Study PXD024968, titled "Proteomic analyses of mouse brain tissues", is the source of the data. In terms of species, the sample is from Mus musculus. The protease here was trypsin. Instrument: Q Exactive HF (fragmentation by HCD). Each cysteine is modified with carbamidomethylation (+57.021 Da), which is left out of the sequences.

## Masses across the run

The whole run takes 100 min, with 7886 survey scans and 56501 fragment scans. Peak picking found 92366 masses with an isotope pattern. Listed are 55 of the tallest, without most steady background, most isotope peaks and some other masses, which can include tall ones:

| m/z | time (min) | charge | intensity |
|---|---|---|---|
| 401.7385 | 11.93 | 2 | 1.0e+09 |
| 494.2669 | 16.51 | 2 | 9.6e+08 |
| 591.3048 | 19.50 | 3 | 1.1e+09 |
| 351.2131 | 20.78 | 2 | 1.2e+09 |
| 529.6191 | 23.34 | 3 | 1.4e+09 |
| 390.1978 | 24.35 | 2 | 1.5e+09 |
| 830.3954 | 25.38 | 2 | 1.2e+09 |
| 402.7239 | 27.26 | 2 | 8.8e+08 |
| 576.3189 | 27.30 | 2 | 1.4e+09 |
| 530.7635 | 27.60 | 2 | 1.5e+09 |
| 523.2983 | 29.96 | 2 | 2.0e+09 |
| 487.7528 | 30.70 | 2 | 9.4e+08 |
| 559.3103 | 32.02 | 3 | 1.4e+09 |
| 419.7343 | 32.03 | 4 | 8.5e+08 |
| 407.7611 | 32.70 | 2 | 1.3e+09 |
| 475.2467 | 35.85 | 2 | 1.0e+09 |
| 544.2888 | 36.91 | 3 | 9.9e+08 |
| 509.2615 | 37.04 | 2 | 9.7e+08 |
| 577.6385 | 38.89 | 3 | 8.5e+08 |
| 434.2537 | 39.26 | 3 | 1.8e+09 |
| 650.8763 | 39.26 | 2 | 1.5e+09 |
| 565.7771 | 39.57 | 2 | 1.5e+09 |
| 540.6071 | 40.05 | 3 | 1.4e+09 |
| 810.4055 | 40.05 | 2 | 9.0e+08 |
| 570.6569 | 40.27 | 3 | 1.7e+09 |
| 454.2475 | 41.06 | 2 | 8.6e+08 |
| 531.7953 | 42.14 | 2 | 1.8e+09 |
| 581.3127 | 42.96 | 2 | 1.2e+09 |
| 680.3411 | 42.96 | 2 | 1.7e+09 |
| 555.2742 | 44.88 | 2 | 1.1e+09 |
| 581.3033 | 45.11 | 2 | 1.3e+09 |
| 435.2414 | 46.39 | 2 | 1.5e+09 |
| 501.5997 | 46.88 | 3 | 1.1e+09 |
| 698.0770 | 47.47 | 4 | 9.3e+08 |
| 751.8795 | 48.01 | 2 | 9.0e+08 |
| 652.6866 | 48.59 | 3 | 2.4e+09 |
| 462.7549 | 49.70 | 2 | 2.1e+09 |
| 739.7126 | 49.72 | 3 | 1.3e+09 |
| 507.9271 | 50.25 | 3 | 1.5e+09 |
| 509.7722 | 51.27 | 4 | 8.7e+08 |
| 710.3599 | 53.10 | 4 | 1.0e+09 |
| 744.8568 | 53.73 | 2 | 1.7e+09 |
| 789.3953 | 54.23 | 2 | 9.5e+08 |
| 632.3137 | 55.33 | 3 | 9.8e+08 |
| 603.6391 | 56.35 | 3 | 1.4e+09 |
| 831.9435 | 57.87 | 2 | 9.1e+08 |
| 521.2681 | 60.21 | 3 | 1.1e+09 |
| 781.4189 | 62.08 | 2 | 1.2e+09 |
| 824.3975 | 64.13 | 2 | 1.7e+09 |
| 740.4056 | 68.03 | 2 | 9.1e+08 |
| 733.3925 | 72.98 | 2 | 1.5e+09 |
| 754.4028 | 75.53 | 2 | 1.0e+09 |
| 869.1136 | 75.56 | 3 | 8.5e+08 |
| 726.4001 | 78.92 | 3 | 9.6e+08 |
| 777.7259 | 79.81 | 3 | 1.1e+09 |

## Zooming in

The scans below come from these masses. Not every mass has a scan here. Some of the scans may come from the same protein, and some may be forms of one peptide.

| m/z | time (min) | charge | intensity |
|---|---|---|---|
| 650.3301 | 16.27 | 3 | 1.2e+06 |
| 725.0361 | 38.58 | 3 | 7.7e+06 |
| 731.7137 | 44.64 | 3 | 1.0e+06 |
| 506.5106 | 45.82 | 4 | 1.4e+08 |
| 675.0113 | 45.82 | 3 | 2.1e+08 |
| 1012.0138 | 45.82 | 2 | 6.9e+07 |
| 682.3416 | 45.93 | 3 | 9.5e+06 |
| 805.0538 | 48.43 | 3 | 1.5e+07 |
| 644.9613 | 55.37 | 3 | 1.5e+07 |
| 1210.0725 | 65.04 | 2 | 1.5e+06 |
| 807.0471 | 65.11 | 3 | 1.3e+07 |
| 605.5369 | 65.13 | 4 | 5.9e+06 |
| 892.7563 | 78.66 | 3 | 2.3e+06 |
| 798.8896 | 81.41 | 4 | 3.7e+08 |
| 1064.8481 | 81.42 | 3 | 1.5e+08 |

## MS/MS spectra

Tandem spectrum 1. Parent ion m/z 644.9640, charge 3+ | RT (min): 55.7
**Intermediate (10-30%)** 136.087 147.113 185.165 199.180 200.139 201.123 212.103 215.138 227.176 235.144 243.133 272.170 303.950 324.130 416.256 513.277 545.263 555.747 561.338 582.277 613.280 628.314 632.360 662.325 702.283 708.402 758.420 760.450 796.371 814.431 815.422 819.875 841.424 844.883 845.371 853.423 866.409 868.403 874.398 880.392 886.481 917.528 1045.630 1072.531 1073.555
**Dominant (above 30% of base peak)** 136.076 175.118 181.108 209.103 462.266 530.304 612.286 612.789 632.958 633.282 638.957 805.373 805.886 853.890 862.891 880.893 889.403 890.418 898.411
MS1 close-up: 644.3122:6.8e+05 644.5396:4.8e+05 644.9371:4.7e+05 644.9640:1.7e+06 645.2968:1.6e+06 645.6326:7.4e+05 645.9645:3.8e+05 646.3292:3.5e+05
Call: HADSVAELGEQIDNLQR, carrying a potassium ion in place of a proton (+37.956 Da) at an undetermined site (confidence 90%)
Explained peaks:
y_1	175.118
y_3	416.256
y_4	530.304
y_6	758.420
y_7	886.481
y_9++	555.747
y_10++	612.286
y_14++	805.373
y_15++	862.891
y_16++	898.411
b_2	209.103
b_3	324.130
b_13++	702.283
y_4-NH3	513.277
y_5-NH3	628.314
y_14-H2O++	796.371
y_15-H2O++	853.890
y_16-H2O++	889.403
a_2	181.108
p-H2O+++	638.957
int. EL-CO	215.138
int. EL	243.133
y_10++ 13C	612.789

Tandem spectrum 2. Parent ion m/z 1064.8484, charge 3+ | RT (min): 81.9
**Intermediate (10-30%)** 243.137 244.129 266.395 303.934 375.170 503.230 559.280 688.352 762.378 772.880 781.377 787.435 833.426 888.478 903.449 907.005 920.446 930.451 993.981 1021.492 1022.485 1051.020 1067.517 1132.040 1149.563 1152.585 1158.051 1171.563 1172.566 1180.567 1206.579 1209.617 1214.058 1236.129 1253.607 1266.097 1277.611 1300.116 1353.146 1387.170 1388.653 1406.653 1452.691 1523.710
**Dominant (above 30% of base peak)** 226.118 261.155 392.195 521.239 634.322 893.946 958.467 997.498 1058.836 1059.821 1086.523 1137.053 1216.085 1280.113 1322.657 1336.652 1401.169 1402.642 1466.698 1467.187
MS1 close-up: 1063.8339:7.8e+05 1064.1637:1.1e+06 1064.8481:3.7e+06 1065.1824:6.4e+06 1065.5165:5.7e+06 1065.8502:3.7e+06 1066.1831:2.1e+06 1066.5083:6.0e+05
Call: SDLSRELEEISERLEEAGGATSAQIEMNK (confidence 99%)
Explained peaks:
y_2	261.155
y_3	392.195
y_4	521.239
y_5	634.322
y_6	762.378
y_7	833.426
y_8	920.446
y_9	1021.492
y_11	1149.563
y_12	1206.579
y_13	1277.611
y_14	1406.653
y_20++	1067.517
y_21++	1132.040
y_27+++	997.498
b_5	559.280
b_8	930.451
b_10	1172.566
b_12	1388.653
b_13++	772.880
b_15++	893.946
b_16++	958.467
b_17++	993.981
b_18++	1022.485
b_19++	1051.020
b_20++	1086.523
b_21++	1137.053
b_22++	1180.567
b_23++	1216.085
b_24++	1280.113
b_25++	1336.652
b_26++	1401.169
b_27++	1466.698
b_28++	1523.710
y_2-NH3	244.129
y_3-NH3	375.170
y_4-H2O	503.230
y_25-NH3++	1387.170
b_22-H2O++	1171.563
p-H2O+++	1058.836

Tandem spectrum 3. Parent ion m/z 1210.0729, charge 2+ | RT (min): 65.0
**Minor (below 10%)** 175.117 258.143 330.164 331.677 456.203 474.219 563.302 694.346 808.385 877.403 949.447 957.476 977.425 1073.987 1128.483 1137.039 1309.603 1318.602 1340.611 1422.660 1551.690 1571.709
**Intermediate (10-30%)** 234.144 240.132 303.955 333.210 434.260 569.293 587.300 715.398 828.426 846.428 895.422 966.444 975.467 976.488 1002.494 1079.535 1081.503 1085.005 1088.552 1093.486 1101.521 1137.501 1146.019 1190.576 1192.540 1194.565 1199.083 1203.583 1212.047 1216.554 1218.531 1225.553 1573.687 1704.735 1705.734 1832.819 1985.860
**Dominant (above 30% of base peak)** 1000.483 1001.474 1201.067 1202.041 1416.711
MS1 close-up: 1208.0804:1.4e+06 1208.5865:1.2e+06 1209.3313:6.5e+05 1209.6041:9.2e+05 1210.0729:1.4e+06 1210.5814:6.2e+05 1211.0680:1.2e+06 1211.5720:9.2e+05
Call: EKSELKMEIDDLASNMETVSK, carrying a sodium ion in place of a proton (+21.982 Da) at an undetermined site (confidence 90%)
Explained peaks:
y_2	234.144
y_3	333.210
y_4	434.260
y_5	563.302
y_6	694.346
y_7	808.385
y_8	895.422
y_9	966.444
y_10	1079.535
y_11	1194.565
y_12	1309.603
y_13	1422.660
y_14	1573.687
y_15	1704.735
y_16	1832.819
y_19++	1081.503
b_2	258.143
b_4	474.219
b_5	587.300
b_6	715.398
b_7	846.428
b_10	1225.553
b_11	1340.611
b_17	1985.860
b_19++	1093.486
b_20++	1137.039
y_8-H2O	877.403
y_9-NH3	949.447
b_2-H2O	240.132
b_4-H2O	456.203
b_5-H2O	569.293
b_7-H2O	828.426
b_19-NH3++	1085.005
b_20-NH3++	1128.483
p-H2O++	1201.067
int. SEL	330.164
y_15 13C	1705.734

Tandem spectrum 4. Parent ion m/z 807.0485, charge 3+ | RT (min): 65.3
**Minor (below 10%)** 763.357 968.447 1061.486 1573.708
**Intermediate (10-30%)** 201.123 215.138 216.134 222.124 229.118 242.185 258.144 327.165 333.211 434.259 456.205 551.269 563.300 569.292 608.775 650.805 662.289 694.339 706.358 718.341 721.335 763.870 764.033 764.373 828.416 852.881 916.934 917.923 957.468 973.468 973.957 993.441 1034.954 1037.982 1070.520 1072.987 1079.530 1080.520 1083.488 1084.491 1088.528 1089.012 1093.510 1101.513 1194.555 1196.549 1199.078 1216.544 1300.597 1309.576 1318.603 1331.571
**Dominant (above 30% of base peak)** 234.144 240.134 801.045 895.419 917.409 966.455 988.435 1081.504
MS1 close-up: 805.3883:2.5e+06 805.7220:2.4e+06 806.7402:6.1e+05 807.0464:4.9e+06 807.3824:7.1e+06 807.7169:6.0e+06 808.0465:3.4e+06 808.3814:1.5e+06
Same neutral mass as scan 3, in a different charge state and at about the same time. A modification may sit on another residue here, which would move the fragments between the two sites. The peaks in common include that scan's b_2, b_19++, y_2, y_3, y_4, y_14 and y_19++.
Call: EKSELKMEIDDLASNMETVSK and a sodium ion in place of a proton (+21.982 Da), position not fixed by the fragments (confidence 90%)
Explained peaks:
y_2	234.144
y_3	333.211
y_4	434.259
y_8	917.409
y_9	988.435
y_10	1101.513
y_10++	551.269
y_11	1216.544
y_11++	608.775
y_12	1331.571
y_14	1573.708
y_15++	852.881
y_16++	916.934
y_17++	973.468
y_18++	1037.982
y_19++	1081.504
y_19+++	721.335
y_20+++	764.033
b_2	258.144
b_11	1318.603
b_16++	917.923
b_17++	993.441
b_19++	1093.510
y_2-H2O	216.134
y_10-NH3	1084.491
y_19-NH3++	1072.987
b_2-H2O	240.134
b_3-H2O	327.165
b_4-H2O	456.205
b_5-H2O	569.292
b_7-H2O	828.416
b_8-H2O	957.468
b_11-H2O	1300.597
b_11-H2O++	650.805
b_18-H2O++	1034.954
p-H2O+++	801.045
int. TV	201.123
int. ID	229.118
int. LK	242.185
y_20+++ 13C	764.373

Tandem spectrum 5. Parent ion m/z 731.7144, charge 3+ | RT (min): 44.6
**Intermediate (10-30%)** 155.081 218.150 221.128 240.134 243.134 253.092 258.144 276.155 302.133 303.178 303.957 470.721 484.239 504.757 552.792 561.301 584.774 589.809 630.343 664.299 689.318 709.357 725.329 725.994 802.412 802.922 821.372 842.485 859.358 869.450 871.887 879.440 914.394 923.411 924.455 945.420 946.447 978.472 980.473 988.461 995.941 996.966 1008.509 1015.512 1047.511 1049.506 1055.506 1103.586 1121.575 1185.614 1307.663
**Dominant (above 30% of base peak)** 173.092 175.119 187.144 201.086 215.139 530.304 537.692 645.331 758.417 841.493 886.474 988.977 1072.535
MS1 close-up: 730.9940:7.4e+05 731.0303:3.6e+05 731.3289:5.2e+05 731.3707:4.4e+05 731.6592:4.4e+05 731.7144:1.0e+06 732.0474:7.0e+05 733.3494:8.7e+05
Compared with scan 1, the neutral mass is about 260.25 Da heavier. Shared peaks include that scan's y_1, y_4, y_6 and y_7.
Call: [Acetyl]-KKHADSVAELGEQIDNLQR (confidence 80%)
Explained peaks:
y_1	175.119
y_2	303.178
y_4	530.304
y_5	645.331
y_6	758.417
y_7	886.474
y_8	1015.512
y_9	1072.535
y_10	1185.614
y_16++	879.440
b_6	709.357
b_9	1008.509
b_9++	504.757
b_10	1121.575
b_10++	561.301
b_11++	589.809
b_12	1307.663
y_7-NH3	869.450
y_9-NH3	1055.506
b_10-H2O	1103.586
b_10-NH3++	552.792
int. AE-CO	173.092
int. AE	201.086
int. EL-CO	215.139
int. SVA-H2O	240.134
int. EL	243.134
int. SVA	258.144
int. DSV	302.133

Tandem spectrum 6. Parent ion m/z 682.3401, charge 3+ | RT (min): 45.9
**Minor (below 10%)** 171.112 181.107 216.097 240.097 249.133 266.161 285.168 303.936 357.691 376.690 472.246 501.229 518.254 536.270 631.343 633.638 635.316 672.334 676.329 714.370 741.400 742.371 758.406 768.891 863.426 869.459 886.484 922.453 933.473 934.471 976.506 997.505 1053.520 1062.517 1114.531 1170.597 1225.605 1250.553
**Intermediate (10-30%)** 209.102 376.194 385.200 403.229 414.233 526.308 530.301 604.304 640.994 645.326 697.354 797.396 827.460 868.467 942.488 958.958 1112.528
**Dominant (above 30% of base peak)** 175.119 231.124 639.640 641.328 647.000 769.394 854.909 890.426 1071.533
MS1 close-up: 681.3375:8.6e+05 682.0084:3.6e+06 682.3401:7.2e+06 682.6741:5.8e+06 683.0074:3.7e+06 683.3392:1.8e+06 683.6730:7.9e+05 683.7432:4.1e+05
Call: KHADSVAELGEQIDNLQR + a sodium ion in place of a proton (+21.982 Da) (site open) (confidence 90%)
Explained peaks:
y_1	175.119
y_4	530.301
y_5	645.326
y_10++	604.304
y_14++	797.396
y_15++	854.909
y_16++	890.426
y_17++	958.958
y_17+++	639.640
b_2	266.161
y_2-H2O	285.168
y_7-H2O	868.467
b_2-NH3	249.133
b_9-H2O	933.473
p-H2O+++	676.329
b_9-H2O 13C	934.471

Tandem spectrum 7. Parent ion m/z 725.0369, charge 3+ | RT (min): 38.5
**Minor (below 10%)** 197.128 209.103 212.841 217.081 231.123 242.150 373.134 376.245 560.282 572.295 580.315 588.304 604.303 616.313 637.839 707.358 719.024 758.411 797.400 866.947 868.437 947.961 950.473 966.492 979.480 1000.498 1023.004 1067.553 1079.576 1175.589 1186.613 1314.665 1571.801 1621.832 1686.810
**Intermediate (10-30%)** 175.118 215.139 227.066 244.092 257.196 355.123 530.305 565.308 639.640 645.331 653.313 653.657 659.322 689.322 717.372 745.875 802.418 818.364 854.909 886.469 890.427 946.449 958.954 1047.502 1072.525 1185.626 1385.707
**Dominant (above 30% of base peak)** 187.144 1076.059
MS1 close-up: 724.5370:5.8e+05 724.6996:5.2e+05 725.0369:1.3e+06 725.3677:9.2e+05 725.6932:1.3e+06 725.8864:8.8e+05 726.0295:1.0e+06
Against scan 6, this peptide measures about 128.09 Da heavier. The peaks in common include scan 6's y_1, y_4, y_5, y_15++, y_16++, y_17++ and y_17+++.
Call: KKHADSVAELGEQIDNLQR with a sodium ion in place of a proton (+21.982 Da); the site is not settled (confidence 90%)
Explained peaks:
y_1	175.118
y_4	530.305
y_5	645.331
y_6	758.411
y_7	886.469
y_9	1072.525
y_10	1185.626
y_11	1314.665
y_12	1385.707
y_14	1571.801
y_15++	854.909
y_16++	890.427
y_17++	958.954
y_17+++	639.640
y_18++	1023.004
b_2	257.196
b_3-H2O	376.245
p-H2O+++	719.024

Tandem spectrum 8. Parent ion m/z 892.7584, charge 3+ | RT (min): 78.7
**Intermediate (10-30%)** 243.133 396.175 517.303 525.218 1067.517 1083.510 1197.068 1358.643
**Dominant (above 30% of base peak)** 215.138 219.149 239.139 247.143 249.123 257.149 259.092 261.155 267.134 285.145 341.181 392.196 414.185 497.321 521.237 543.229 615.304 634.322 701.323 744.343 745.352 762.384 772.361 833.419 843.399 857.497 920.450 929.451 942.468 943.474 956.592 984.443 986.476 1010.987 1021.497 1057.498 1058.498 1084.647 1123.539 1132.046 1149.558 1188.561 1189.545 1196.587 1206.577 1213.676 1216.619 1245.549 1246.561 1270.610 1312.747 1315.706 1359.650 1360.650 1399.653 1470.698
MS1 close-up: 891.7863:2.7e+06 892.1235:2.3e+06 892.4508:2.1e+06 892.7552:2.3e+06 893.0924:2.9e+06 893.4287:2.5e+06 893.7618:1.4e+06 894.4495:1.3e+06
Compared with scan 2, the neutral mass is about 516.27 Da lighter. The peaks in common include scan 2's y_6, y_7, y_8, y_9, y_11, y_12, y_20++ and y_21++. Moved by the same mass: scan 2's b_8 to 414.185 (b_3 here).
Call: [Acetyl]-ELEEISERLEEAGGATSAQIEMNK (confidence 55%)
Explained peaks:
y_2	261.155
y_3	392.196
y_4	521.237
y_5	634.322
y_6	762.384
y_7	833.419
y_8	920.450
y_9	1021.497
y_11	1149.558
y_12	1206.577
y_19++	1010.987
y_20++	1067.517
y_21++	1132.046
b_2	285.145
b_3	414.185
b_4	543.229
b_10	1270.610
b_11	1399.653
b_12	1470.698
y_6-NH3	745.352
y_12-H2O	1188.561
y_12-NH3	1189.545
y_21-NH3++	1123.539
b_2-H2O	267.134
b_3-H2O	396.175
b_4-H2O	525.218
a_2	257.149
int. LE-CO	215.138
int. LE	243.133
int. EE	259.092

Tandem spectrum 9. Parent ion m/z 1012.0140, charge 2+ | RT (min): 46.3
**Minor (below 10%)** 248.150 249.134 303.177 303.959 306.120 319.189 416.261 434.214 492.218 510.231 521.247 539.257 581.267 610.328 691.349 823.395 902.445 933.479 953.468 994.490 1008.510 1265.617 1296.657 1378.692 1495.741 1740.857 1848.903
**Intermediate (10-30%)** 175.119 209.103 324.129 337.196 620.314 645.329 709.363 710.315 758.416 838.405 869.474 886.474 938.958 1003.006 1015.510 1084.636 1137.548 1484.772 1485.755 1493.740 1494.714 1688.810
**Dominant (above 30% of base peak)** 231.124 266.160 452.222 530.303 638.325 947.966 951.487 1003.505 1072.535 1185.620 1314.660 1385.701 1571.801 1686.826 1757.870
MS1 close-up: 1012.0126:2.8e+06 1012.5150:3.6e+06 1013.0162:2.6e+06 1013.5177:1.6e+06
Compared with scan 6, this peptide measures about 21.99 Da lighter. Recurring here: that scan's b_2, y_1, y_4 and y_5. Moved by the same mass, divided by the ion's charge: scan 6's y_17++ to 947.966.
Call: KHADSVAELGEQIDNLQR (confidence 99%)
Explained peaks:
y_1	175.119
y_2	303.177
y_3	416.261
y_4	530.303
y_5	645.329
y_6	758.416
y_7	886.474
y_8	1015.510
y_9	1072.535
y_10	1185.620
y_11	1314.660
y_12	1385.701
y_13	1484.772
y_14	1571.801
y_15	1686.826
y_16	1757.870
y_17++	947.966
b_2	266.160
b_3	337.196
b_4	452.222
b_5	539.257
b_6	638.325
b_7	709.363
b_8	838.405
b_9	951.487
b_10	1008.510
b_11	1137.548
b_12	1265.617
b_13	1378.692
b_17	1848.903
y_11-H2O	1296.657
y_17-H2O++	938.958
b_2-H2O	248.150
b_2-NH3	249.134
b_3-H2O	319.189
b_4-H2O	434.214
b_5-H2O	521.247
b_6-H2O	620.314
b_7-H2O	691.349
b_9-H2O	933.479
a_6	610.328
p-H2O++	1003.006
p-NH3++	1003.505
int. HA	209.103
int. HAD	324.129

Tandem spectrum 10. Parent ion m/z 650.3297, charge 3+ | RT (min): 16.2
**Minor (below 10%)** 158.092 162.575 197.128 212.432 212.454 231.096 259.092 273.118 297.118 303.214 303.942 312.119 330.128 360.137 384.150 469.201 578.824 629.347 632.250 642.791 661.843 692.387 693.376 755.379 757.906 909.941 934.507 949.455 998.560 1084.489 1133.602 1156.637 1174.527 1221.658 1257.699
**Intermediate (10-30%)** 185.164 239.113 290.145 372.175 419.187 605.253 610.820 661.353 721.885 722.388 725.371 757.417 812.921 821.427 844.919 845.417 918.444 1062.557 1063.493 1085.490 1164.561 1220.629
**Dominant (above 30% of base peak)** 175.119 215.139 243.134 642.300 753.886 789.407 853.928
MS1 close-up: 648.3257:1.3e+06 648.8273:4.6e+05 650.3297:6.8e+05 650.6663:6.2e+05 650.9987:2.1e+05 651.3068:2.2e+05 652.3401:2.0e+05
Call: LEEAGGATSAQIEM[Oxidation]NKKR (confidence 99%)
Explained peaks:
y_1	175.119
y_2	303.214
y_5	692.387
y_6	821.427
y_7	934.507
y_8	1062.557
y_9	1133.602
y_10	1220.629
y_10++	610.820
y_11++	661.353
y_13++	725.371
y_14++	753.886
y_15++	789.407
y_16++	853.928
y_17++	918.444
b_2	243.134
b_3	372.175
y_1-NH3	158.092
y_10-CH4SO	1156.637
y_10-CH4SO++	578.824
y_11-CH4SO++	629.347
y_13-CH4SO++	693.376
y_14-CH4SO++	721.885
y_16-H2O++	844.919
y_16-NH3++	845.417
y_17-NH3++	909.941
a_2	215.139
int. EE-CO	231.096
int. EE	259.092
int. EEA-H2O	312.119
int. EEA	330.128
y_14-CH4SO++ 13C	722.388

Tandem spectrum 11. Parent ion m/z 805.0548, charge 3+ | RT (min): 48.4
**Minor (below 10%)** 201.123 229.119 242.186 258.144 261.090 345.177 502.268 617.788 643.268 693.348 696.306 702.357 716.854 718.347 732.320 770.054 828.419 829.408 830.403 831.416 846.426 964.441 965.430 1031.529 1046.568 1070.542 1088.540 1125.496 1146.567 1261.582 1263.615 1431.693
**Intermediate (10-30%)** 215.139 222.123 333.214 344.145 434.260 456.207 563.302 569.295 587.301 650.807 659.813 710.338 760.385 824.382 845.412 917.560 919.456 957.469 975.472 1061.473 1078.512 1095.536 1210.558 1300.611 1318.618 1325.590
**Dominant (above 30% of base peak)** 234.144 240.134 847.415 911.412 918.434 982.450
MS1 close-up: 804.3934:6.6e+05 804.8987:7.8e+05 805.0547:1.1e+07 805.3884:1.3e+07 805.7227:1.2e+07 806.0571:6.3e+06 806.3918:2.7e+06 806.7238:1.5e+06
Against scan 4, the neutral mass is about 5.98 Da lighter. Shared peaks include scan 4's b_2, b_11, y_2, y_3 and y_4. Shifted by that mass: that scan's y_8 to 911.412, y_9 to 982.450, y_10 to 1095.536, y_11 to 1210.558, y_12 to 1325.590.
Call: EKSELKMEIDDLASNM[Oxidation]ETVSK (confidence 99%)
Explained peaks:
y_2	234.144
y_3	333.214
y_4	434.260
y_5	563.302
y_6	710.338
y_7	824.382
y_8	911.412
y_8++	456.207
y_9	982.450
y_10	1095.536
y_11	1210.558
y_12	1325.590
y_19++	1078.512
b_2	258.144
b_3	345.177
b_5	587.301
b_8	975.472
b_11	1318.618
b_11++	659.813
b_12	1431.693
y_7-CH4SO	760.385
y_8-CH4SO	847.415
y_9-H2O	964.441
y_9-NH3	965.430
y_10-CH4SO	1031.529
y_11-CH4SO	1146.567
y_12-CH4SO	1261.582
b_2-H2O	240.134
b_5-H2O	569.295
b_7-H2O	828.419
b_7-NH3	829.408
b_8-H2O	957.469
b_9-H2O	1070.542
b_11-H2O	1300.611
b_11-H2O++	650.807
b_20-NH3++	1125.496
int. TV	201.123
int. ID	229.119
int. LK	242.186
int. ME	261.090
int. IDD	344.145
int. ELKM	502.268

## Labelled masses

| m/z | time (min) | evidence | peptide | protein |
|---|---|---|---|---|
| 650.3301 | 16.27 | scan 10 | LEEAGGATSAQIEM[Oxidation]NKKR | Myh4 (or a close relative) |
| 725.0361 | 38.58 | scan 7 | KKHADSVAELGEQIDNLQR and a sodium ion in place of a proton (+21.982 Da), position not fixed by the fragments | Myh4 (or a close relative) |
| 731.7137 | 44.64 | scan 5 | [Acetyl]-KKHADSVAELGEQIDNLQR (uncertain) | Myh4 (or a close relative), if the peptide is right |
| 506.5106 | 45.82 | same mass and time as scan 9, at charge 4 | KHADSVAELGEQIDNLQR | Myh4 (or a close relative) |
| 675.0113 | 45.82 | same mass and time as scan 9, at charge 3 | KHADSVAELGEQIDNLQR | Myh4 (or a close relative) |
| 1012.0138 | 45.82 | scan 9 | KHADSVAELGEQIDNLQR | Myh4 (or a close relative) |
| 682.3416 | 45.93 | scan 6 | KHADSVAELGEQIDNLQR with a sodium ion in place of a proton (+21.982 Da) (unlocalised) | Myh4 (or a close relative) |
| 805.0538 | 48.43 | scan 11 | EKSELKMEIDDLASNM[Oxidation]ETVSK | Myh4 |
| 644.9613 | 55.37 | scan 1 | HADSVAELGEQIDNLQR plus a potassium ion in place of a proton (+37.956 Da), site not determined | Myh4 (or a close relative) |
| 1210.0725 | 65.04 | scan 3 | EKSELKMEIDDLASNMETVSK, carrying a sodium ion in place of a proton (+21.982 Da) at an undetermined site | Myh4 |
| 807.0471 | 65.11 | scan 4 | EKSELKMEIDDLASNMETVSK with a sodium ion in place of a proton (+21.982 Da) (unlocalised) | Myh4 |
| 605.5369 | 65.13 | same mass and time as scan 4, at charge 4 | EKSELKMEIDDLASNMETVSK and a sodium ion in place of a proton (+21.982 Da), position not fixed by the fragments | Myh4 |
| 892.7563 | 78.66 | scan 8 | [Acetyl]-ELEEISERLEEAGGATSAQIEMNK (uncertain) | Myh4 (or a close relative), if the peptide is right |
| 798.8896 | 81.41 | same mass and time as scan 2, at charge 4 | SDLSRELEEISERLEEAGGATSAQIEMNK | Myh4 (or a close relative) |
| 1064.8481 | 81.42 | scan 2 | SDLSRELEEISERLEEAGGATSAQIEMNK | Myh4 (or a close relative) |

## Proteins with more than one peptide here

- Scans 1, 2, 3, 4, 6, 7, 9, 10 and 11: 6 peptides of Myosin-4 (Myh4, Q5SX39). These scans cover residues 1141-1171, 1198-1216 and 1224-1244 of its 1939 residues. 5 of the peptides could also come from a close relative. Scans 5 and 8 may belong here too.